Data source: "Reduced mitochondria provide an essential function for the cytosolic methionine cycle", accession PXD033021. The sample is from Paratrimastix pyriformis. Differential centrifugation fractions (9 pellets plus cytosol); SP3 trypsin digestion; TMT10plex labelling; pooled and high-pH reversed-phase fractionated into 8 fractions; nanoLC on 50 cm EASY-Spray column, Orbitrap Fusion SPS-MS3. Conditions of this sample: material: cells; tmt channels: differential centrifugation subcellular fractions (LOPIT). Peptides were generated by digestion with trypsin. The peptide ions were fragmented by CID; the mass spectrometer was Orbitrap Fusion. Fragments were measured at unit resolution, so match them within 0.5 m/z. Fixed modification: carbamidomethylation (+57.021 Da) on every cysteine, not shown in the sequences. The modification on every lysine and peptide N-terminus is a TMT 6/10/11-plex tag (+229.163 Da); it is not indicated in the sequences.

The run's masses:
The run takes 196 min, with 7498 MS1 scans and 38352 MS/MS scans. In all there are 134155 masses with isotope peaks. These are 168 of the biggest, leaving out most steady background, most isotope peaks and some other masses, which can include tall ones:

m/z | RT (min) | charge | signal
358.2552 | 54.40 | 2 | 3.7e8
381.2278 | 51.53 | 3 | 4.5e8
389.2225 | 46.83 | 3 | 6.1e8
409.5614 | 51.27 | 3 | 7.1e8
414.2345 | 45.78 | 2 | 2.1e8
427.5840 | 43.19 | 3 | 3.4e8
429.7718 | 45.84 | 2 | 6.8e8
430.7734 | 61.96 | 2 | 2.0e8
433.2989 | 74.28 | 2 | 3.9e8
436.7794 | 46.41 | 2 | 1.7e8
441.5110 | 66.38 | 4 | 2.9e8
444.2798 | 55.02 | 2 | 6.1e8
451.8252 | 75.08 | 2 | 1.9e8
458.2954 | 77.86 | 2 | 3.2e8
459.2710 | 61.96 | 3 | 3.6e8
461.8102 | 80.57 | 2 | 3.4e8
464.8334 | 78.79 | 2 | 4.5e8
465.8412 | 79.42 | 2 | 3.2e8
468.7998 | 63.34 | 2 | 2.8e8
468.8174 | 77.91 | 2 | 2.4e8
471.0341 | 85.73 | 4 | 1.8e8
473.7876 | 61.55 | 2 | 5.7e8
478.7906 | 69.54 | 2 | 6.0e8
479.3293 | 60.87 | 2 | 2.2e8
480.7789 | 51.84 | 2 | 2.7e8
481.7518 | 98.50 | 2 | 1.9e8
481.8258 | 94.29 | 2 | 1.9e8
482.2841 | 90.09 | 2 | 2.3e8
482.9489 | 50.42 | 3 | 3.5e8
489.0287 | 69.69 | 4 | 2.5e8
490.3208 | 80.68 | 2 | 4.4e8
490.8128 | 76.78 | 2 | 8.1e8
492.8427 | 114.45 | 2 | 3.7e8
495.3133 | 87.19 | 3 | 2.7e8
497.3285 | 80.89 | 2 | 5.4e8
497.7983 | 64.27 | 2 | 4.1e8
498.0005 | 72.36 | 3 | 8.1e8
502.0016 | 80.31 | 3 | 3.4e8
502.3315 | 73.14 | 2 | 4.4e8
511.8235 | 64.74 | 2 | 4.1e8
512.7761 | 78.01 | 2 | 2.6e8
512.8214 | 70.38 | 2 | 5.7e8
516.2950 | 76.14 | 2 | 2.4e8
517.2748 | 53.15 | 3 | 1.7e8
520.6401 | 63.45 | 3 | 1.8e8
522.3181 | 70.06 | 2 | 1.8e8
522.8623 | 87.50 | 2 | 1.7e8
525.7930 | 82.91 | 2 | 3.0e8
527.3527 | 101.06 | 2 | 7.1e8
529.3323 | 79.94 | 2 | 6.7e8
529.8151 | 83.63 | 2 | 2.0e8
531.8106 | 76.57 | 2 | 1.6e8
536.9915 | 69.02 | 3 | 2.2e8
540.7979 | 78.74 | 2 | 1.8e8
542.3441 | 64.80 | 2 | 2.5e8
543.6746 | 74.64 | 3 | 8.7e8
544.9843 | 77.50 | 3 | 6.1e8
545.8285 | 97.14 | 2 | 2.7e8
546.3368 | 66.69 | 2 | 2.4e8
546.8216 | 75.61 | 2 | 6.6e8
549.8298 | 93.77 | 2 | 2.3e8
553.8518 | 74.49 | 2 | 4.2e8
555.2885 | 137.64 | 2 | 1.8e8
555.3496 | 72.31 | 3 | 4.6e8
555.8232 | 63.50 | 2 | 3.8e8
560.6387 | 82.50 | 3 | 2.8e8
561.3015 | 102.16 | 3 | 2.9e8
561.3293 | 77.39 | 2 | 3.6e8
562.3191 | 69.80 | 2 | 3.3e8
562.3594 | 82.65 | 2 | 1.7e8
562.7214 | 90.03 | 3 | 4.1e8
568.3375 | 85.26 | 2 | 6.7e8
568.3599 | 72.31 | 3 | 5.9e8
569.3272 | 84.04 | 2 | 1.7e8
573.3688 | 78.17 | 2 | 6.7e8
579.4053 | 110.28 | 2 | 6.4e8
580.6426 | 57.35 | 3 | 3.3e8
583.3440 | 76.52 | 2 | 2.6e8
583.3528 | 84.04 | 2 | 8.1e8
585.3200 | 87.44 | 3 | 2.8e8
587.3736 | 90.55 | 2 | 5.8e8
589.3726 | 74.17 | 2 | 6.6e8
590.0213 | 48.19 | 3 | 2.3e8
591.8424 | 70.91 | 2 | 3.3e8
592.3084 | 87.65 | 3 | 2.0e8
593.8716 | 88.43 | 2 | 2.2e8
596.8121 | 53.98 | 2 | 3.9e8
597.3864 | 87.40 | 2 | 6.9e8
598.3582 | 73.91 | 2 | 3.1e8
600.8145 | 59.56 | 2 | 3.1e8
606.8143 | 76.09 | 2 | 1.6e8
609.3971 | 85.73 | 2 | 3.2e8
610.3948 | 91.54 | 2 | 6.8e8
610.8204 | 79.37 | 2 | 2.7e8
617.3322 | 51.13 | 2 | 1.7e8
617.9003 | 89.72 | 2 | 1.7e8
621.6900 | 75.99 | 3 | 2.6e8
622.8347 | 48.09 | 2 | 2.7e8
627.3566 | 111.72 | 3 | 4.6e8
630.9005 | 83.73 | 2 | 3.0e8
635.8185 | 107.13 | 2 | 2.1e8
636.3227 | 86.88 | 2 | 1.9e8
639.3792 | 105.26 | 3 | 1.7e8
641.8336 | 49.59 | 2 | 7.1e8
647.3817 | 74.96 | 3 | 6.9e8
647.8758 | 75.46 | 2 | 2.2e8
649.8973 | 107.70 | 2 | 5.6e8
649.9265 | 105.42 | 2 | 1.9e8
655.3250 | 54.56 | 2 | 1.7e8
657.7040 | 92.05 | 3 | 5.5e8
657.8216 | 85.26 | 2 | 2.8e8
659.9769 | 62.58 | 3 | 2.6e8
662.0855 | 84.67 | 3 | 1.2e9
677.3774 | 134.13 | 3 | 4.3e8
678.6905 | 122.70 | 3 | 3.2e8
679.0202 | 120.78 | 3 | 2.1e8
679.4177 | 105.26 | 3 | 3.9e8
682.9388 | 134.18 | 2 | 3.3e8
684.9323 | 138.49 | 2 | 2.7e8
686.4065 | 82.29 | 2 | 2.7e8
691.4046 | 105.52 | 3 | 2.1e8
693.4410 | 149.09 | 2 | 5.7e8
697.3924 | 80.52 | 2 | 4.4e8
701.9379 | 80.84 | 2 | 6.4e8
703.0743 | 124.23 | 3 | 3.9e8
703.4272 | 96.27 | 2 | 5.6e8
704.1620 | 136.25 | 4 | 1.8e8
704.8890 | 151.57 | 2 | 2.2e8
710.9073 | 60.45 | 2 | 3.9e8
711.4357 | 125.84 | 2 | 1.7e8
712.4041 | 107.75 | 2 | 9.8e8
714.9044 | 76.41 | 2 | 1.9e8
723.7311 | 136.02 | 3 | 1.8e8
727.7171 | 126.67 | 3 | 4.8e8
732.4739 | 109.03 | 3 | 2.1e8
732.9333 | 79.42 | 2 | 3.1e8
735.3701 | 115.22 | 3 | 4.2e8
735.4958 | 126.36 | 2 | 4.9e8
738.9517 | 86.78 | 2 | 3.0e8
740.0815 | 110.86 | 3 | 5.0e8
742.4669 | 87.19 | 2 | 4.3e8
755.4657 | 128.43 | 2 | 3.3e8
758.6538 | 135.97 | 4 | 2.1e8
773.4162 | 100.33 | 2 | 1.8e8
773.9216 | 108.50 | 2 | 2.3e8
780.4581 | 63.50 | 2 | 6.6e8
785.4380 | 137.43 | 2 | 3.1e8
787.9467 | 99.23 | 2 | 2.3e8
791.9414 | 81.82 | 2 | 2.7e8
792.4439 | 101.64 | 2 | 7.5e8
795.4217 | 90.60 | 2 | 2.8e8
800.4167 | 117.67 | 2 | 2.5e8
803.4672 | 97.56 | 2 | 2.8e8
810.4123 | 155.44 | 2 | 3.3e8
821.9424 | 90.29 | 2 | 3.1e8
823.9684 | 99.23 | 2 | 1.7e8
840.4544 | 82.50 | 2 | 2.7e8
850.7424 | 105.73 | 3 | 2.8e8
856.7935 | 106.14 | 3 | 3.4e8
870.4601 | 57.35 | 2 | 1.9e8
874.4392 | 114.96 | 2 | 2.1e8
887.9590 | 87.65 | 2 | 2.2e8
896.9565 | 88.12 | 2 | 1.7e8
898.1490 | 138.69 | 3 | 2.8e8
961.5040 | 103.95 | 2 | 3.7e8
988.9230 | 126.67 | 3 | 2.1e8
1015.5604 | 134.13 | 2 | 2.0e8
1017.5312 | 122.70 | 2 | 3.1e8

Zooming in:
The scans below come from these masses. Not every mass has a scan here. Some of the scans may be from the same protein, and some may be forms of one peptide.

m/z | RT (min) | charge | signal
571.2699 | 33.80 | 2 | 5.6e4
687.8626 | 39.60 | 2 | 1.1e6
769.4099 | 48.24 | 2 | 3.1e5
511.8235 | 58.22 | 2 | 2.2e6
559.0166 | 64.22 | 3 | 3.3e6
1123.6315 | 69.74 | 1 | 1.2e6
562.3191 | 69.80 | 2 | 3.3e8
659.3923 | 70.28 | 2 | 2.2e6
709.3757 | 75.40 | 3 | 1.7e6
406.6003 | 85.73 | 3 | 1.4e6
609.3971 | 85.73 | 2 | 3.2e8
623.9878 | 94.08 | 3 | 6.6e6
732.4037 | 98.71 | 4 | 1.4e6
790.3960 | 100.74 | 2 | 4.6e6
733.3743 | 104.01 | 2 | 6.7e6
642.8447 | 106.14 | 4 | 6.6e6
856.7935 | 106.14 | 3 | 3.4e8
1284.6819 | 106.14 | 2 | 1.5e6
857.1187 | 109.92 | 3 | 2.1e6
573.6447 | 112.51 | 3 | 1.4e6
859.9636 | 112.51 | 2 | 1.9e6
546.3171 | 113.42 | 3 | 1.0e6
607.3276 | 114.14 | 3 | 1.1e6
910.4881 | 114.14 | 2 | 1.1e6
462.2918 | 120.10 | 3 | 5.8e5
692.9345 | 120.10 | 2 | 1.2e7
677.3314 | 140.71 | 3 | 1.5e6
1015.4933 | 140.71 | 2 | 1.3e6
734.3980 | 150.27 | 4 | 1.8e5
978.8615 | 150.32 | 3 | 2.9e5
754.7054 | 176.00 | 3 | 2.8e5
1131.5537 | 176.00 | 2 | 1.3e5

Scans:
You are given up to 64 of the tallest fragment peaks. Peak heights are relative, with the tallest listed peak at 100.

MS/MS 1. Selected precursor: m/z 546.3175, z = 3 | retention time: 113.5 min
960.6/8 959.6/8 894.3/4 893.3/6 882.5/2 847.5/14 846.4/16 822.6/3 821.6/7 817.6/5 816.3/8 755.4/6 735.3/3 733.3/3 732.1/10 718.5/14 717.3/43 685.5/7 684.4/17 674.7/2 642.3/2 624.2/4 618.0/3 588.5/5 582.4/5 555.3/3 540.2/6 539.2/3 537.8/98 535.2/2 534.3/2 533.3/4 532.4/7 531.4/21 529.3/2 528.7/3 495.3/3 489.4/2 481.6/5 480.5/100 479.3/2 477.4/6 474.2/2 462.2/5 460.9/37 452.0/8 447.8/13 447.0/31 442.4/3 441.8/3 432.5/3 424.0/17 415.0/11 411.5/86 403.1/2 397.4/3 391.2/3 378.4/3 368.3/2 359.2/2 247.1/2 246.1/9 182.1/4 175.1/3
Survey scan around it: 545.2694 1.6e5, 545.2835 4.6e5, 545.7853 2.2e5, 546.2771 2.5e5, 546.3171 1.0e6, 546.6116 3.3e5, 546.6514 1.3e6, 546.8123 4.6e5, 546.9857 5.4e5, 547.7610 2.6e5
Sequence: LVIEHVWGAIDR
Est. probability: 99%
Annotated peaks:
175.1 y1
411.5 b5^2
442.4 b2
460.9 b6^2
474.2 y4
477.4 y8^2
531.4 y5
532.4 y5 13C
555.3 b3
582.4 b8^2
618.0 b9^2
684.4 b4
685.5 b4 13C
717.3 y6
718.5 y6 13C
732.1 b11^2
816.3 y7
821.6 b5
822.6 b5 13C

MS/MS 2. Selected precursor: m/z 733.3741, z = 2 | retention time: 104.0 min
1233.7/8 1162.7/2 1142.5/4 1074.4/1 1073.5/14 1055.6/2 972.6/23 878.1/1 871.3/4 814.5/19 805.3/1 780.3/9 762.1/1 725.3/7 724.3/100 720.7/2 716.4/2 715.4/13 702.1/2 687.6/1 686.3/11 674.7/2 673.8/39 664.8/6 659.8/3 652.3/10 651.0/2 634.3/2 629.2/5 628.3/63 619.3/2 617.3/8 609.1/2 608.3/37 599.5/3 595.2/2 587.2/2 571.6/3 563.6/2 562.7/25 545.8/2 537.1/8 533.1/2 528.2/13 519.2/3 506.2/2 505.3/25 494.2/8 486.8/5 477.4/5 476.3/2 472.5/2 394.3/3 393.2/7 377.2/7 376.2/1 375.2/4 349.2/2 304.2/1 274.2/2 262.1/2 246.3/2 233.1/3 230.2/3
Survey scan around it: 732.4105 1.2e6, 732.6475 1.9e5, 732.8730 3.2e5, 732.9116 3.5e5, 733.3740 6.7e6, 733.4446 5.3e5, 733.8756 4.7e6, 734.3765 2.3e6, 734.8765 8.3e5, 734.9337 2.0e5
Sequence: IEDVQGTTCLT
Est. probability: 99%
Annotated peaks:
233.1 y2
375.2 y3-18
376.2 y3-18 13C
393.2 y3
476.3 y4-18
494.2 y4
595.2 y5
634.3 y6-18
652.3 y6
686.3 b4
724.3 precursor-18^2
780.3 y7
814.5 b5
871.3 b6
972.6 b7
1073.5 b8
1074.4 b8 13C
1233.7 b9

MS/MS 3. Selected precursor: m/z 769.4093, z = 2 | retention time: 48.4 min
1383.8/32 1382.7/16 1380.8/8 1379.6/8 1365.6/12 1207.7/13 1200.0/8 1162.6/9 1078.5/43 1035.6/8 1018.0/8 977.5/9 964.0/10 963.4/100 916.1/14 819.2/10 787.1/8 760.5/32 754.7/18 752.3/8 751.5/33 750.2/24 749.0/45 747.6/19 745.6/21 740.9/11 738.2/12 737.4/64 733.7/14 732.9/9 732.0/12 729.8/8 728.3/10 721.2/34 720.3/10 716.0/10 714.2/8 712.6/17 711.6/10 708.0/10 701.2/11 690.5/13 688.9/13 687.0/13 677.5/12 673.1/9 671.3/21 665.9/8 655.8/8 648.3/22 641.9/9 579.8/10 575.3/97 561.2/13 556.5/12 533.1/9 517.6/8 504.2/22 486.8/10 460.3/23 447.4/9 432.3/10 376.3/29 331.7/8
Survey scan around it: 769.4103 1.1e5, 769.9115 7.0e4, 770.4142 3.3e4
Sequence: TETSAEDAGAK
Est. probability: 99%
Annotated peaks:
376.3 y1
432.3 a2
447.4 y2
460.3 b2
504.2 y3
561.2 b3
575.3 y4
648.3 b4
760.5 precursor-18^2
963.4 b7
977.5 y8
1078.5 y9
1162.6 b10

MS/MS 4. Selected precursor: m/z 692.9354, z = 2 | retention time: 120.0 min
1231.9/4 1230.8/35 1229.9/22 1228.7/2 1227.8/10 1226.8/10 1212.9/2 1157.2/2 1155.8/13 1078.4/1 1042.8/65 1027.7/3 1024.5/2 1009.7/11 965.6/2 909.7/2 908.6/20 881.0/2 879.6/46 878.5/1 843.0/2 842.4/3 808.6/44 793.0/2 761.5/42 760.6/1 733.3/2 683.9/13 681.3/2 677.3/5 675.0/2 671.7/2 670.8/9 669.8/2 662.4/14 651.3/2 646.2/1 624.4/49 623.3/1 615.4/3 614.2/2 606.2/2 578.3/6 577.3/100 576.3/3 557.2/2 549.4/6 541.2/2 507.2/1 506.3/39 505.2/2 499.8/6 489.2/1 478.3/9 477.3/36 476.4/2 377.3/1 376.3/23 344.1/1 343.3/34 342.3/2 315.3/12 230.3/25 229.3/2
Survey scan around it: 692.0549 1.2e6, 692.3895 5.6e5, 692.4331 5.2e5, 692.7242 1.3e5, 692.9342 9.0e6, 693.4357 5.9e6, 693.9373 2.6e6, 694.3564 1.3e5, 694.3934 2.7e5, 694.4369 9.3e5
Sequence: LYAIAFTK
Est. probability: 99%
Annotated peaks:
315.3 a1
343.3 b1
376.3 y1
377.3 y1 13C
477.3 y2
506.3 b2
507.2 b2 13C
549.4 a3
577.3 b3
578.3 b3 13C
624.4 y3
662.4 a4
677.3 y4-18
683.9 precursor-18^2
761.5 b5
808.6 y5
879.6 y6
908.6 b6
909.7 b6 13C
1009.7 b7
1042.8 y7

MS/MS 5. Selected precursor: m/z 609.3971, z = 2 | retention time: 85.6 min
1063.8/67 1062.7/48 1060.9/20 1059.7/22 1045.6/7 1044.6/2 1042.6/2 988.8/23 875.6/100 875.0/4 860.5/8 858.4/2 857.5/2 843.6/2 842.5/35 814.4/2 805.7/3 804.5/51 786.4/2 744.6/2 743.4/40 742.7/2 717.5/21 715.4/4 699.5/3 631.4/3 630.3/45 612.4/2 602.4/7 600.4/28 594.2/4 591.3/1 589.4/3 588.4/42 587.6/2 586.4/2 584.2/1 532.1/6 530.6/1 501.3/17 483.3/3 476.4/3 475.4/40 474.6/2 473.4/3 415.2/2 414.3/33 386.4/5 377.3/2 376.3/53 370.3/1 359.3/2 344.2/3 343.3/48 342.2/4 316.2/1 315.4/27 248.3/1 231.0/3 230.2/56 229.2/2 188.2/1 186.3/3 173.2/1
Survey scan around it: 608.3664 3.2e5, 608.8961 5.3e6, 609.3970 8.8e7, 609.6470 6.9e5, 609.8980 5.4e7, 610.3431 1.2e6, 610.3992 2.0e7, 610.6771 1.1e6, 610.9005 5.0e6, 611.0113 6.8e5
Sequence: IASEIVK
Est. probability: 99%
Annotated peaks:
315.4 a1
343.3 b1
376.3 y1
377.3 y1 13C
386.4 a2
414.3 b2
415.2 b2 13C
473.4 a3
475.4 y2
476.4 y2 13C
483.3 b3-18
501.3 b3
588.4 y3
589.4 y3 13C
600.4 precursor-18^2
602.4 a4
612.4 b4-18
630.3 b4
631.4 b4 13C
699.5 y4-18
715.4 a5
717.5 y4
743.4 b5
744.6 b5 13C
786.4 y5-18
804.5 y5
805.7 y5 13C
814.4 a6
842.5 b6
843.6 b6 13C
857.5 y6-18
858.4 y6-18 13C
875.6 y6

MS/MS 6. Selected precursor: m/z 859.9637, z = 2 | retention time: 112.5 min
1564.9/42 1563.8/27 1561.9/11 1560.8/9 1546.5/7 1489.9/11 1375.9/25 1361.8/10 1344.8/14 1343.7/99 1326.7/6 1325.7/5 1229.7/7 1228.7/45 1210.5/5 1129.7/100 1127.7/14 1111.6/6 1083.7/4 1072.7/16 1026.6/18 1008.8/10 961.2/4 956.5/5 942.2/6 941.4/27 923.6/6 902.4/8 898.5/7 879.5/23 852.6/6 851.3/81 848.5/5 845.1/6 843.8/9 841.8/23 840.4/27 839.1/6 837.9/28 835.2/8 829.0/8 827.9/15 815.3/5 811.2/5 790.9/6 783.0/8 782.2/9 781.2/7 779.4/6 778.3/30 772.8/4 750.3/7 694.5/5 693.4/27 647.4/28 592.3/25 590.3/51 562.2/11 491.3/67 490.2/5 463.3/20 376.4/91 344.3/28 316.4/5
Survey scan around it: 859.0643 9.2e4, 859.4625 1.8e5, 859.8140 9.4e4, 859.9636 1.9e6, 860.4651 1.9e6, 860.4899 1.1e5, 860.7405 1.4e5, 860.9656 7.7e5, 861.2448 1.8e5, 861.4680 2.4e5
Sequence: NFVGMTFTTDK
Est. probability: 99%
Annotated peaks:
316.4 a1
344.3 b1
376.4 y1
463.3 a2
491.3 y2 or b2
562.2 a3
590.3 b3
592.3 y3
647.4 b4
693.4 y4
694.5 y4 13C
778.3 b5
779.4 b5 13C
840.4 y5
851.3 precursor-18^2
879.5 b6
923.6 y6-18
941.4 y6
1026.6 b7
1072.7 y7
1111.6 y8-18
1127.7 b8
1129.7 y8
1228.7 y9
1229.7 y9 13C
1325.7 b10-18
1326.7 b10-17
1343.7 b10
1344.8 b10 13C
1375.9 y10

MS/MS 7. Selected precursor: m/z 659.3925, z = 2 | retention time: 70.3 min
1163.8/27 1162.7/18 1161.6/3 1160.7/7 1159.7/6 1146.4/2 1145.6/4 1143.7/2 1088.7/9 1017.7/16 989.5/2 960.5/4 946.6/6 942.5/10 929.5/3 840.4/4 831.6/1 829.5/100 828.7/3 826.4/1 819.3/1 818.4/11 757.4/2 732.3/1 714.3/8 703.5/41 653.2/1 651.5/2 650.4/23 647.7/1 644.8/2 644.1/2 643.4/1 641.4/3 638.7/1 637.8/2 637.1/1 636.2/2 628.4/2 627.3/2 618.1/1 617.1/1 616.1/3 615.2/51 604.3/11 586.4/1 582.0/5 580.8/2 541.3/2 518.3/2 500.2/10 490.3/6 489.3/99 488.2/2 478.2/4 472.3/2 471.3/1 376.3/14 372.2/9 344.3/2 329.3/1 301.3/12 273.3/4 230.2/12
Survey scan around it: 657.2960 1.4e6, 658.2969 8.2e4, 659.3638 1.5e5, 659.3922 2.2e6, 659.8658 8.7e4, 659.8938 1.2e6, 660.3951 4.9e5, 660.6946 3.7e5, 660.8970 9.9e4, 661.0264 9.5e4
Sequence: AAQDVDLK
Est. probability: 99%
Annotated peaks:
273.3 a1
301.3 b1
372.2 b2
376.3 y1
489.3 y2
490.3 y2 13C
500.2 b3
604.3 y3
615.2 b4
616.1 b4 13C
650.4 precursor-18^2
703.5 y4
714.3 b5
818.4 y5
819.3 y5 13C
829.5 b6
929.5 y6-17
942.5 b7
946.6 y6
1017.7 y7

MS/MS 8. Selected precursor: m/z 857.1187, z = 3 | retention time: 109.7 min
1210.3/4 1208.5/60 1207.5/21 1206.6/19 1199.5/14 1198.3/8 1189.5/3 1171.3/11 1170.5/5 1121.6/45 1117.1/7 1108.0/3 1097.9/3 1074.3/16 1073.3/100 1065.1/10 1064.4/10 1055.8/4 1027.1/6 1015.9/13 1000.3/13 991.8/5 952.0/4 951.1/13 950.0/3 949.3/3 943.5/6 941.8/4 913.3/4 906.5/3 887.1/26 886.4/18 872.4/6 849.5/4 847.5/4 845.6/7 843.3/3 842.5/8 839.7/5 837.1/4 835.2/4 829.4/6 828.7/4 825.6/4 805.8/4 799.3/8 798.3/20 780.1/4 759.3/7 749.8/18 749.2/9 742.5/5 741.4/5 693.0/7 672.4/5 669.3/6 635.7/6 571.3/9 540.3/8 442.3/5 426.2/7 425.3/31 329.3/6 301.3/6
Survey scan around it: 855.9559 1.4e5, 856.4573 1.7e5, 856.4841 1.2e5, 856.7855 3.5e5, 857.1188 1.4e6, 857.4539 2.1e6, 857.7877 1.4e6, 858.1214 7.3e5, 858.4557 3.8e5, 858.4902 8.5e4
Sequence: VIETSLAELNKN[Deamidated]EEDSYR
Est. probability: 95%
Annotated peaks:
301.3 a1
329.3 b1
425.3 y3
426.2 y3 13C
442.3 b2
540.3 y4
571.3 b3
669.3 y5
672.4 b4
693.0 y9^2
749.8 y10^2
759.3 b5
798.3 y6
799.3 y6 13C
849.5 y12^2
886.4 b12^2
913.3 y7
943.5 b7
951.1 b13^2
1000.3 y15^2
1015.9 b14^2
1064.4 b15-18^2 or y16^2
1073.3 b15^2
1198.3 b17^2

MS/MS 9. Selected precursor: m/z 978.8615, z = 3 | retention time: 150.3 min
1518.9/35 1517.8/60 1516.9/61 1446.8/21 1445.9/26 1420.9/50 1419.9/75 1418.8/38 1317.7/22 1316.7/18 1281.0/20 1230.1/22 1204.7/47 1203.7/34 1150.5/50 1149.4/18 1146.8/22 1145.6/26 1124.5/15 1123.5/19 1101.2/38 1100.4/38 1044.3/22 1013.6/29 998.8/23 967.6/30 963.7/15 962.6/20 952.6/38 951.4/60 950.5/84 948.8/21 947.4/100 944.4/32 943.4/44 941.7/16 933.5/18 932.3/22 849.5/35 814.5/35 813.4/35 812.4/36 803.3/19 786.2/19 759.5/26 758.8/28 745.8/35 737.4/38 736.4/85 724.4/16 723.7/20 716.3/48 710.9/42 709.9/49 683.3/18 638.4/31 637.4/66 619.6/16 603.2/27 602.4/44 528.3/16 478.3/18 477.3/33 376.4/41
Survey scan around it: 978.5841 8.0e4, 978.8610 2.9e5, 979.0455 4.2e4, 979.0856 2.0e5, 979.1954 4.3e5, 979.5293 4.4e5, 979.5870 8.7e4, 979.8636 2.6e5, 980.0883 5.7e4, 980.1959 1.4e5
Sequence: AACAISFPGVIEAPAQCLIVCTK
Est. probability: 99%
Annotated peaks:
376.4 y1
477.3 y2
637.4 y3
638.4 y3 13C
709.9 y10^2
723.7 b12^2
736.4 y4
737.4 y4 13C
745.8 y11^2
758.8 b13^2
849.5 y5
950.5 b7
951.4 b7 13C
962.6 y6
963.7 y6 13C
1100.4 b19^2
1203.7 b10
1230.1 b21^2
1316.7 b11
1317.7 y22^2
1418.8 y10
1445.9 b12
1446.8 b12 13C
1516.9 b13
1517.8 b13 13C

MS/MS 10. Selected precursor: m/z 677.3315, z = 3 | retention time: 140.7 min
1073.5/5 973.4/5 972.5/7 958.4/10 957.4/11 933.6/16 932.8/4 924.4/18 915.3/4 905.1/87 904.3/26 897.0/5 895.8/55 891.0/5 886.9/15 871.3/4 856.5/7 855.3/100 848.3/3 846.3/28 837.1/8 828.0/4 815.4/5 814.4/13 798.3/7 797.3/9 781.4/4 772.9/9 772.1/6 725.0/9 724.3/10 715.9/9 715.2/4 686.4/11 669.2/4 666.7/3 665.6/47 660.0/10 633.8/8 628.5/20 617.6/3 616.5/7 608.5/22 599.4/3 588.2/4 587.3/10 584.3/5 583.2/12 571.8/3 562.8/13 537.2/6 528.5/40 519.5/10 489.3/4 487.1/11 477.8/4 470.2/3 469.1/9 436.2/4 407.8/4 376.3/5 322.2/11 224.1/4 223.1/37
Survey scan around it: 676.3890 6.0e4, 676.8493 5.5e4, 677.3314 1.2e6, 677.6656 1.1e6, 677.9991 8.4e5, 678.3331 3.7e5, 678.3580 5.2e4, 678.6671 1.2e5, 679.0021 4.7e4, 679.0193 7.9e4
Relative to scan 2, this peptide measures about 564.24 Da heavier. The peaks in common include that scan's b4, b5, b6, b7 and b8. Moved by the same mass: scan 2's y2 to 797.3 (y7 here), y3 to 957.4 (y8 here).
Sequence: IEDVQGTTCLTNFVGM[Oxidation]
Est. probability: 90%
Annotated peaks:
223.1 y2
322.2 y3
469.1 y4
470.2 y4 13C
528.5 b8-18^2
583.2 y5
584.3 y5 13C
587.3 b3
588.2 b3 13C
608.5 b9-18^2
686.4 b4
715.9 b11-18^2 or b11-17^2
724.3 b11^2
772.9 b12-18^2 or b12-17^2
781.4 b12^2
797.3 y7
814.4 b5
815.4 b5 13C
855.3 b13^2
871.3 b6
904.3 b14^2
957.4 y8
972.5 b7
973.4 b7 13C
1073.5 b8

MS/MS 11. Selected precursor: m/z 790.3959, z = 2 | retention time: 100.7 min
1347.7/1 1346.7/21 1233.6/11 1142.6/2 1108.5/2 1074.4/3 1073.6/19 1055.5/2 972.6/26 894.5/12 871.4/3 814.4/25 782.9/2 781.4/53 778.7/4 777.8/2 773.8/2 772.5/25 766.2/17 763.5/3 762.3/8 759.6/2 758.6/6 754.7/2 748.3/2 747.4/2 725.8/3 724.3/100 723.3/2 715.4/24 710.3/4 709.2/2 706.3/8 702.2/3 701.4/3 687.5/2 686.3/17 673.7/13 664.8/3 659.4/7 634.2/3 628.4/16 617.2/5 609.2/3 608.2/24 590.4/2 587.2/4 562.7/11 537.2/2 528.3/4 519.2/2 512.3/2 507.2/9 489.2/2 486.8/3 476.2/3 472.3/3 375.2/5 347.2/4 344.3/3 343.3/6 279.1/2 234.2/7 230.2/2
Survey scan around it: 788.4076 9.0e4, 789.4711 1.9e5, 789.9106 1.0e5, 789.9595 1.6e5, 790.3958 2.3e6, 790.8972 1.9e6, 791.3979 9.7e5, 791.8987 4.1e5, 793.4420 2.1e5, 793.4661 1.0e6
Against scan 2, the neutral mass is about 114.04 Da heavier. Recurring here: that scan's b4, b5, b6, b7, b8 and b9. Shifted by that mass: that scan's y2 to 347.2 (y3 here), y3 to 507.2 (y4 here), y4 to 608.2 (y5 here), y6 to 766.2 (y7 here), y7 to 894.5 (y8 here).
Sequence: IEDVQGTTCLTN
Est. probability: 99%
Annotated peaks:
234.2 y2
343.3 b1
347.2 y3
472.3 b2
489.2 y4-18
507.2 y4
587.2 b3
590.4 y5-18
608.2 y5
609.2 y5 13C
686.3 b4
687.5 b4 13C
766.2 y7
781.4 precursor-18^2
814.4 b5
871.4 b6
894.5 y8
972.6 b7
1055.5 b8-18
1073.6 b8
1233.6 b9
1346.7 b10
1347.7 b10 13C

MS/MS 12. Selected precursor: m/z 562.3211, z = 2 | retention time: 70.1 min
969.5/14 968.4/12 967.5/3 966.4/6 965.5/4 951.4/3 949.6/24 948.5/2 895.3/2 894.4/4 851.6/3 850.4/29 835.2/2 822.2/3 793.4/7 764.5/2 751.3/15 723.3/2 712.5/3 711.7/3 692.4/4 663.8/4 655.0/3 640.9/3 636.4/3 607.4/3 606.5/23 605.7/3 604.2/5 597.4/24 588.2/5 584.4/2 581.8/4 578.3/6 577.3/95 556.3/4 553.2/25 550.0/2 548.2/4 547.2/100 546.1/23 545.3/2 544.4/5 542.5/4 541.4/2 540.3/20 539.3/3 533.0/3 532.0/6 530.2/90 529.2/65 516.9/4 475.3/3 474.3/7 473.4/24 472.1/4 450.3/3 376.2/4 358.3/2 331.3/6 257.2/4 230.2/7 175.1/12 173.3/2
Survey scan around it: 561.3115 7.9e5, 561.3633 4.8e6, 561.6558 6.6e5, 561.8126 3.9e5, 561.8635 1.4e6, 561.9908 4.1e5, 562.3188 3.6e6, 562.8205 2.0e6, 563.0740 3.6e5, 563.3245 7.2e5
Sequence: TTDGFVVR
Est. probability: 99%
Annotated peaks:
175.1 y1
257.2 y2-17
331.3 b1
529.2 b3-18
547.2 b3
548.2 b3 13C
553.2 precursor-18^2
577.3 y5
578.3 y5 13C
604.2 b4
692.4 y6
751.3 b5
793.4 y7
850.4 b6
949.6 b7

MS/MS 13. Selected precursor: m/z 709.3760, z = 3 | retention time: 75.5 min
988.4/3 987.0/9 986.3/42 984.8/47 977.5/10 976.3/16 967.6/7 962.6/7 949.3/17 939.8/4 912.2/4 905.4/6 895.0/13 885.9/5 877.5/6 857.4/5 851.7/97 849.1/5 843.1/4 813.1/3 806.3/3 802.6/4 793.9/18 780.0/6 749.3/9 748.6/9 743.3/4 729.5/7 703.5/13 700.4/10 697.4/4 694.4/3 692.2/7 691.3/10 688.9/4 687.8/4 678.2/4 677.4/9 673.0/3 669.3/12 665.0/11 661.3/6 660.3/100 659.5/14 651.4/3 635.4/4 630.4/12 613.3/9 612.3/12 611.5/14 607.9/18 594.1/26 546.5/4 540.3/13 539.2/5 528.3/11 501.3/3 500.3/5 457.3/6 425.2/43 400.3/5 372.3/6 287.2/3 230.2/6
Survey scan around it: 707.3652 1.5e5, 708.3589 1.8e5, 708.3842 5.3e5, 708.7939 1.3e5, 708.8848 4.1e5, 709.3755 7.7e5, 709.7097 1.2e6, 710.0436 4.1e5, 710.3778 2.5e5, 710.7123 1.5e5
Against scan 8, this peptide measures about 443.23 Da lighter. Recurring here: scan 8's y3, y4, y5 and y12^2. Shifted by that mass, divided by the ion's charge: scan 8's b12^2 to 665.0 (b8^2 here), b13^2 to 729.5 (b9^2 here), b14^2 to 793.9 (b10^2 here), b15^2 to 851.7 (b11^2 here).
Sequence: SLAELNKNEEDSYR
Est. probability: 99%
Annotated peaks:
425.2 y3
540.3 y4
607.9 b7^2
630.4 b4
635.4 y8^2
665.0 b8^2
669.3 y5
703.5 precursor-18^3
729.5 b9^2
749.3 y10^2
793.9 b10^2
849.1 y12^2
851.7 b11^2
895.0 b12^2
905.4 y13^2

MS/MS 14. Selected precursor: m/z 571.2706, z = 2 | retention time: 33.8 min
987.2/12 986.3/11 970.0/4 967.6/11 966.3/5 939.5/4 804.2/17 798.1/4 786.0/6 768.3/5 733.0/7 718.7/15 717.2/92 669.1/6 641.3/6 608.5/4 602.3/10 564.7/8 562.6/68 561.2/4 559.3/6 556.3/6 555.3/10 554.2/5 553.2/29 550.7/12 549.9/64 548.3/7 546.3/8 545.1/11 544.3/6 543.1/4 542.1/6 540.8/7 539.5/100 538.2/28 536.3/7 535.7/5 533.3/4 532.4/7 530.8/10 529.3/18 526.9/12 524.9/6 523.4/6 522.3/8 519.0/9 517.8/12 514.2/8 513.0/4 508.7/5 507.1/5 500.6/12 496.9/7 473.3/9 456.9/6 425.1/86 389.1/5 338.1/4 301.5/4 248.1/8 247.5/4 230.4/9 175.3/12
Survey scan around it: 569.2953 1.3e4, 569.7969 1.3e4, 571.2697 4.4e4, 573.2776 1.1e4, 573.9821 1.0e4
Sequence: NEEDSYR
Est. probability: 98%
Annotated peaks:
175.3 y1
338.1 y2
425.1 y3
473.3 b2
522.3 y4-18
562.6 precursor-18^2
602.3 b3
717.2 b4
804.2 b5
967.6 b6

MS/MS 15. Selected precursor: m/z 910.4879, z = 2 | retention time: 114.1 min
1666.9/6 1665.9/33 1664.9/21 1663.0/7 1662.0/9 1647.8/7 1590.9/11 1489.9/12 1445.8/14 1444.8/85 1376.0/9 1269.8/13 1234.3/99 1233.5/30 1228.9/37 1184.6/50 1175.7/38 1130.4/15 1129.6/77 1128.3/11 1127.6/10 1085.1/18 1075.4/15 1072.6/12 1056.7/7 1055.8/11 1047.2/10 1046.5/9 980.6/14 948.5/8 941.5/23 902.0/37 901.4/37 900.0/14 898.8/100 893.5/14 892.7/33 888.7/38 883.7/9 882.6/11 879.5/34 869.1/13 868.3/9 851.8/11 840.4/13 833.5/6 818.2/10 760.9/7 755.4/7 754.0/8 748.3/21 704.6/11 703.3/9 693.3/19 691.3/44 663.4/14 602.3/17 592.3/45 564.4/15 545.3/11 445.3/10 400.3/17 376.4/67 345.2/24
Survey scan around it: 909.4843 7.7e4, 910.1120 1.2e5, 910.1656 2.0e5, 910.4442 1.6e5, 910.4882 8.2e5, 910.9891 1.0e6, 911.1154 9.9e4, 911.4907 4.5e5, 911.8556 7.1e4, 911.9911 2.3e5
Relative to scan 6, this peptide measures about 101.05 Da heavier. The peaks in common include that scan's y1, y4, y5, y6, y7, y8 and y10. Moved by the same mass: scan 6's b1 to 445.3 (b2 here), b3 to 691.3 (b4 here), b4 to 748.3 (b5 here), b5 to 879.5 (b6 here), b6 to 980.6 (b7 here).
Sequence: TNFVGMTFTTDK
Est. probability: 99%
Annotated peaks:
376.4 y1
445.3 b2
564.4 a3
592.3 y3 or b3
663.4 a4
691.3 b4
693.3 y4
748.3 b5
840.4 y5
879.5 b6
901.4 precursor-18^2
941.5 y6
980.6 b7
1072.6 y7
1127.6 b8
1129.6 y8
1130.4 y8 13C
1228.9 y9 or b9
1376.0 y10
1444.8 b11
1445.8 b11 13C
1489.9 y11

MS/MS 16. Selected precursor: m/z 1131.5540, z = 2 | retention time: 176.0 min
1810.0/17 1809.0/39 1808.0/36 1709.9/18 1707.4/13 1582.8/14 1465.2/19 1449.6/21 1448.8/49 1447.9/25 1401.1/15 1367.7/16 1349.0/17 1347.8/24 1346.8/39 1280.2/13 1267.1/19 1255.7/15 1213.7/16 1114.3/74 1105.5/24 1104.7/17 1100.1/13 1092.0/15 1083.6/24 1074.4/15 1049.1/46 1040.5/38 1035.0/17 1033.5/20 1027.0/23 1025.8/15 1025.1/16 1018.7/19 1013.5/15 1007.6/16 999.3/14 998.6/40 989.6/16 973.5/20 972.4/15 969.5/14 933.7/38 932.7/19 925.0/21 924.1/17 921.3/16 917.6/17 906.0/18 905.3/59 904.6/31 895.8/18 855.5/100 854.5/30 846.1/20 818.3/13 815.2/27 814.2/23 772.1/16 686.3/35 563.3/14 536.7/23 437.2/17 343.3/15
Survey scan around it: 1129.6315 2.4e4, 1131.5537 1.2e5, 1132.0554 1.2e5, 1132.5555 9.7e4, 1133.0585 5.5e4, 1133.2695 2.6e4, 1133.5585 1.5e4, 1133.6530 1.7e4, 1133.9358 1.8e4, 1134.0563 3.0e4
Against scan 11, this peptide measures about 682.32 Da heavier. Shared peaks include scan 11's b1, b4, b7 and b10. Shifted by that mass: scan 11's y7 to 1448.8 (y13 here).
Sequence: IEDVQGTTCLTNFVGMTF
Est. probability: 90%
Annotated peaks:
343.3 b1
437.2 y4-18
686.3 b4
854.5 b6-17
972.4 b7
1346.8 b10
1347.8 b10 13C
1447.9 b11
1448.8 y13
1449.6 y13 13C
1808.0 b14
1809.0 b14 13C

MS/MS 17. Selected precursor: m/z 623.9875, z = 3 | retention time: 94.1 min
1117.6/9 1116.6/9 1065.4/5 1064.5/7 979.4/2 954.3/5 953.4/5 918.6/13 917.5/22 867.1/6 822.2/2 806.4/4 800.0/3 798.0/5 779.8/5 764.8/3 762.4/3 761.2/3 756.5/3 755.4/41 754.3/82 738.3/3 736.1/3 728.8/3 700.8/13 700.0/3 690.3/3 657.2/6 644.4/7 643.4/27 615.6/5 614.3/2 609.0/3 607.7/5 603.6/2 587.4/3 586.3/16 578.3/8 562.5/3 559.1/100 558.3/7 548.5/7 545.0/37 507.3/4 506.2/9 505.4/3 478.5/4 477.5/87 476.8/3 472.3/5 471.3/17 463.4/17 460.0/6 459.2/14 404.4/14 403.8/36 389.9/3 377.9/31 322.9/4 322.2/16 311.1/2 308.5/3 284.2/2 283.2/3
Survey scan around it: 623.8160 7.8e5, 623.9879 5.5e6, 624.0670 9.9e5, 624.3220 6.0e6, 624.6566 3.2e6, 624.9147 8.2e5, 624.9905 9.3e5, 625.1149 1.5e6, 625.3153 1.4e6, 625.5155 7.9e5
Sequence: YLHYFYPADGAAPR
Est. probability: 99%
Annotated peaks:
322.2 b3^2
377.9 y8^2
403.8 b4^2
459.2 y9^2
471.3 y5
472.3 y5 13C
477.5 b5^2
506.2 b2
507.3 b2 13C
559.1 b6^2
586.3 y6
587.4 y6 13C
614.3 y11^2
643.4 b3
644.4 b3 13C
700.8 b9^2
728.8 b10^2
754.3 y8
755.4 y8 13C
800.0 b12^2
806.4 b4
917.5 y9
918.6 y9 13C
1064.5 y10
1065.4 y10 13C
1116.6 b6

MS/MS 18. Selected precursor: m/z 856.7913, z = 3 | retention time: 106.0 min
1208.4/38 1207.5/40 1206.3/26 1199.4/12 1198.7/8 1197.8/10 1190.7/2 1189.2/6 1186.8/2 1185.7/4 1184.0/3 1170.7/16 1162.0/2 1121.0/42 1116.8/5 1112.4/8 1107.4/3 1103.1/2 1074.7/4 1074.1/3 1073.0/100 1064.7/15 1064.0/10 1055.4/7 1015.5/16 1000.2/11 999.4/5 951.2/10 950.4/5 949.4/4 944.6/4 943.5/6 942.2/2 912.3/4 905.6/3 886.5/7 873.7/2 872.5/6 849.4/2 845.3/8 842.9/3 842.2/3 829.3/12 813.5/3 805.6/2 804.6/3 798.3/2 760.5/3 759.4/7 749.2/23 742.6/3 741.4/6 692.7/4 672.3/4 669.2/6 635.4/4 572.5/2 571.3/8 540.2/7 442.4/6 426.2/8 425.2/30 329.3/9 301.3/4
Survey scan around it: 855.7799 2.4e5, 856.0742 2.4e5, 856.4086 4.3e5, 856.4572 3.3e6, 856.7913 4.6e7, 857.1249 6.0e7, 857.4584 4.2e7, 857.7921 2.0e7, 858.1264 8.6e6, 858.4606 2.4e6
Compared with scan 8, this peptide measures about 0.98 Da lighter. Recurring here: that scan's b5, b7, b14^2, b15^2, y3, y4, y5 and y6.
Sequence: VIETSLAELNKNEEDSYR
Est. probability: 99%
Annotated peaks:
301.3 a1
329.3 b1
425.2 y3
426.2 y3 13C
442.4 b2
540.2 y4
571.3 b3
572.5 b3 13C
669.2 y5
672.3 b4
749.2 y10^2
759.4 b5
760.5 b5 13C
798.3 y6
813.5 y11^2
829.3 b11^2
872.5 b6
873.7 b6 13C
905.6 y13^2
912.3 y7
943.5 b7
944.6 b7 13C
999.4 y15^2
1015.5 b14^2
1073.0 b15^2
1121.0 y17^2
1185.7 b9
1186.8 b9 13C
1197.8 b17^2

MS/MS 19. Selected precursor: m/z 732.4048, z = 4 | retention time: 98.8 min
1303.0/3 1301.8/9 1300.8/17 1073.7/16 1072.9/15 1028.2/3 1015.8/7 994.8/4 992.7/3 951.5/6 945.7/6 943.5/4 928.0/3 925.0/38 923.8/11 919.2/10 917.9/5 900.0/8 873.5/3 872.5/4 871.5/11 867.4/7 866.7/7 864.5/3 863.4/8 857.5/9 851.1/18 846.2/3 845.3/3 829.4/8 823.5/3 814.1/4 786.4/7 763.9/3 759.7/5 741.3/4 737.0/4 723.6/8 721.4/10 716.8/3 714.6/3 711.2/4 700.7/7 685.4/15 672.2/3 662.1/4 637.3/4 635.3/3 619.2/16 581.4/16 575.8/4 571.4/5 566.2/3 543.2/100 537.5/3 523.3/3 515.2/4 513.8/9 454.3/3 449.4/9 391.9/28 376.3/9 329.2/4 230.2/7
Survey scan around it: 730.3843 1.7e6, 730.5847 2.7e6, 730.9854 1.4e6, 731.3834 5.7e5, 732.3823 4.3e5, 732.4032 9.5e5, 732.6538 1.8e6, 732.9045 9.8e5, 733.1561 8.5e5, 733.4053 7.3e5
Against scan 8, this peptide measures about 357.26 Da heavier. Shared peaks include scan 8's b1, b3, b5 and b14^2. Moved by the same mass, divided by the ion's charge: that scan's b7 to 1300.8 (b10 here), y9^2 to 871.5 (y10^2 here), y12^2 to 1028.2 (y13^2 here).
Sequence: VIETSLAELN[Deamidated]KNEEDSYRK
Est. probability: 95%
Annotated peaks:
329.2 b1
376.3 y1
391.9 y4^2
449.4 y5^2
513.8 y6^2
543.2 y9^3
571.4 b3
581.4 y10^3
619.2 y11^3
723.6 y14^3
759.7 b5
814.1 y9^2
851.1 b18^3
871.5 y10^2
919.2 y11-18^2
992.7 y12^2
1015.8 b14^2
1028.2 y13^2
1072.9 b8 or b15^2
1300.8 b10
1301.8 b10 13C

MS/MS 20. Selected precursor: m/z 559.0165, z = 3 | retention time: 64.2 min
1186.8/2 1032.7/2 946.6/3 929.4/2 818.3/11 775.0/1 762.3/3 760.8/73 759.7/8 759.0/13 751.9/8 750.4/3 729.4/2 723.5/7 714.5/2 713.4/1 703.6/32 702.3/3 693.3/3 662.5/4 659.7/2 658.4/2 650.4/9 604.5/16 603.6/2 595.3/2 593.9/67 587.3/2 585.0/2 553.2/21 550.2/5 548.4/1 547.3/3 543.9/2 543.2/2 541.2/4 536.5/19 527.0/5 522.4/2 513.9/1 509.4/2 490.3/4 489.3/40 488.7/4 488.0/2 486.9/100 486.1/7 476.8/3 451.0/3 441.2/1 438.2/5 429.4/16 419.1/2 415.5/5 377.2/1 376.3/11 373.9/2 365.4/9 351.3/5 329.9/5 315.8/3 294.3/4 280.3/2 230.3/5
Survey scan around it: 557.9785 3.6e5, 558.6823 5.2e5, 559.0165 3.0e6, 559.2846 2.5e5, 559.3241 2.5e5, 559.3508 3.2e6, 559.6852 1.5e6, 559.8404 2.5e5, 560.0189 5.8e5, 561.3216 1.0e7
Relative to scan 7, this peptide measures about 357.26 Da heavier. The peaks in common include scan 7's y1, y2, y3, y4, y5 and y6. Shifted by that mass: scan 7's b1 to 658.4 (b2 here), b6 to 1186.8 (b7 here).
Sequence: KAAQDVDLK
Est. probability: 99%
Annotated peaks:
294.3 b1^2
329.9 b2^2
365.4 b3^2
376.3 y1
377.2 y1 13C
429.4 b4^2
486.9 b5^2
489.3 y2
490.3 y2 13C
536.5 b6^2
553.2 precursor-18^3
593.9 b7^2
604.5 y3
650.4 b8^2
658.4 b2
703.6 y4
818.3 y5
946.6 y6
1186.8 b7

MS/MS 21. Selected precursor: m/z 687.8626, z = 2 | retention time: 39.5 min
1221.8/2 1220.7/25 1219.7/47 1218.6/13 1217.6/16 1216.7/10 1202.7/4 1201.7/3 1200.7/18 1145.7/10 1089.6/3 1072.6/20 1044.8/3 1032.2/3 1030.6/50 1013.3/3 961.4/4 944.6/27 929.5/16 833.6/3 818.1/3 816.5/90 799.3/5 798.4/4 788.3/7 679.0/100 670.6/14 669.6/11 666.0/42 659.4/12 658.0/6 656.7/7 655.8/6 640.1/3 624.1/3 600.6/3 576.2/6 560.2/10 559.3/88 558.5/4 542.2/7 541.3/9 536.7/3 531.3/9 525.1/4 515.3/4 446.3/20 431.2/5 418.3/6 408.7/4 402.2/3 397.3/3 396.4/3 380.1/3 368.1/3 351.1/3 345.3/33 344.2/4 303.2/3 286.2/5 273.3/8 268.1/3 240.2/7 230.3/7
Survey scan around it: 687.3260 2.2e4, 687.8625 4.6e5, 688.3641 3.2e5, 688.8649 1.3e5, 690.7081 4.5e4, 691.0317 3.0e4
Sequence: DTLQEQQQR
Est. probability: 99%
Annotated peaks:
286.2 y2-17
303.2 y2
345.3 b1
418.3 a2
431.2 y3
446.3 b2
531.3 a3
541.3 b3-18
559.3 y4
560.2 y4 13C
659.4 a4
679.0 precursor-18^2
816.5 y6 or b5
929.5 y7
944.6 b6
1030.6 y8
1072.6 b7
1200.7 b8
1201.7 b8 13C

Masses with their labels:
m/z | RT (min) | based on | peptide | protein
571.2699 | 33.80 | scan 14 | NEEDSYR | Small ribosomal subunit protein eS1 (A0ABQ9YMN6)
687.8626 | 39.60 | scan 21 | DTLQEQQQR | Tryptophanyl-tRNA synthetase (A0ABQ8UFU8)
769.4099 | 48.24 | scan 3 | TETSAEDAGAK | Small ribosomal subunit protein eS1 (A0ABQ9YMN6)
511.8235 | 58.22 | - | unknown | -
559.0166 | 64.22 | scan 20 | KAAQDVDLK | Small ribosomal subunit protein eS1 (A0ABQ9YMN6)
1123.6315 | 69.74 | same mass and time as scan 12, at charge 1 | TTDGFVVR | Small ribosomal subunit protein eS1 (A0ABQ9YMN6)
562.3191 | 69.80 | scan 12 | TTDGFVVR | Small ribosomal subunit protein eS1 (A0ABQ9YMN6)
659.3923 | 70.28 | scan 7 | AAQDVDLK | Small ribosomal subunit protein eS1 (A0ABQ9YMN6)
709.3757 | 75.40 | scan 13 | SLAELNKNEEDSYR | Small ribosomal subunit protein eS1 (A0ABQ9YMN6)
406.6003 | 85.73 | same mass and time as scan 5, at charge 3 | IASEIVK | Small ribosomal subunit protein eS1 (A0ABQ9YMN6)
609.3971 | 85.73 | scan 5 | IASEIVK | Small ribosomal subunit protein eS1 (A0ABQ9YMN6)
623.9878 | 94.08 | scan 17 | YLHYFYPADGAAPR | Tryptophanyl-tRNA synthetase (A0ABQ8UFU8)
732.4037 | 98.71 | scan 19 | VIETSLAELN[Deamidated]KNEEDSYRK | Small ribosomal subunit protein eS1 (A0ABQ9YMN6)
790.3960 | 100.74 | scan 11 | IEDVQGTTCLTN | Small ribosomal subunit protein eS1 (A0ABQ9YMN6)
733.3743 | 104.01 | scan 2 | IEDVQGTTCLT | Small ribosomal subunit protein eS1 (A0ABQ9YMN6)
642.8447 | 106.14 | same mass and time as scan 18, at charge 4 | VIETSLAELNKNEEDSYR | Small ribosomal subunit protein eS1 (A0ABQ9YMN6)
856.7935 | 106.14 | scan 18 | VIETSLAELNKNEEDSYR | Small ribosomal subunit protein eS1 (A0ABQ9YMN6)
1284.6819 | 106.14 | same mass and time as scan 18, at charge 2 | VIETSLAELNKNEEDSYR | Small ribosomal subunit protein eS1 (A0ABQ9YMN6)
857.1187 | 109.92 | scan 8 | VIETSLAELNKN[Deamidated]EEDSYR | Small ribosomal subunit protein eS1 (A0ABQ9YMN6)
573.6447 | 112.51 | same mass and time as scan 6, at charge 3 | NFVGMTFTTDK | Small ribosomal subunit protein eS1 (A0ABQ9YMN6)
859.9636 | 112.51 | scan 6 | NFVGMTFTTDK | Small ribosomal subunit protein eS1 (A0ABQ9YMN6)
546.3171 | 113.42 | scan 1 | LVIEHVWGAIDR | Tryptophanyl-tRNA synthetase (A0ABQ8UFU8)
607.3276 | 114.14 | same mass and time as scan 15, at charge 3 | TNFVGMTFTTDK | Small ribosomal subunit protein eS1 (A0ABQ9YMN6)
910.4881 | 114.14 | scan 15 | TNFVGMTFTTDK | Small ribosomal subunit protein eS1 (A0ABQ9YMN6)
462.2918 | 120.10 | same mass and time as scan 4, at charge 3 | LYAIAFTK | Small ribosomal subunit protein eS1 (A0ABQ9YMN6)
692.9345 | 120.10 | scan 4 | LYAIAFTK | Small ribosomal subunit protein eS1 (A0ABQ9YMN6)
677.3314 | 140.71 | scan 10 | IEDVQGTTCLTNFVGM[Oxidation] | Small ribosomal subunit protein eS1 (A0ABQ9YMN6)
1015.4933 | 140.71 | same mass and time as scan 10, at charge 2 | IEDVQGTTCLTNFVGM[Oxidation] | Small ribosomal subunit protein eS1 (A0ABQ9YMN6)
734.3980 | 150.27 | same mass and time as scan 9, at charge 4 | AACAISFPGVIEAPAQCLIVCTK | Tryptophanyl-tRNA synthetase (A0ABQ8UFU8)
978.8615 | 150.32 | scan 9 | AACAISFPGVIEAPAQCLIVCTK | Tryptophanyl-tRNA synthetase (A0ABQ8UFU8)
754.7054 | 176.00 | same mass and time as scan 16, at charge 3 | IEDVQGTTCLTNFVGMTF | Small ribosomal subunit protein eS1 (A0ABQ9YMN6)
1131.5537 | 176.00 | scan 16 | IEDVQGTTCLTNFVGMTF | Small ribosomal subunit protein eS1 (A0ABQ9YMN6)

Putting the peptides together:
- Scans 1, 9, 17 and 21: 4 peptides of Tryptophanyl-tRNA synthetase (PAPYR_6245, A0ABQ8UFU8). These scans cover residues 157-179, 262-270, 282-295 and 324-335 of its 364 residues.
- Scans 2, 3, 4, 5, 6, 7, 8, 10, 11, 12, 13, 14, 15, 16, 18, 19 and 20: 16 peptides of Small ribosomal subunit protein eS1 (PAPYR_7899, A0ABQ9YMN6). These scans cover residues 57-63, 66-84, 89-110, 130-145, 175-183 and 234-244 of its 265 residues.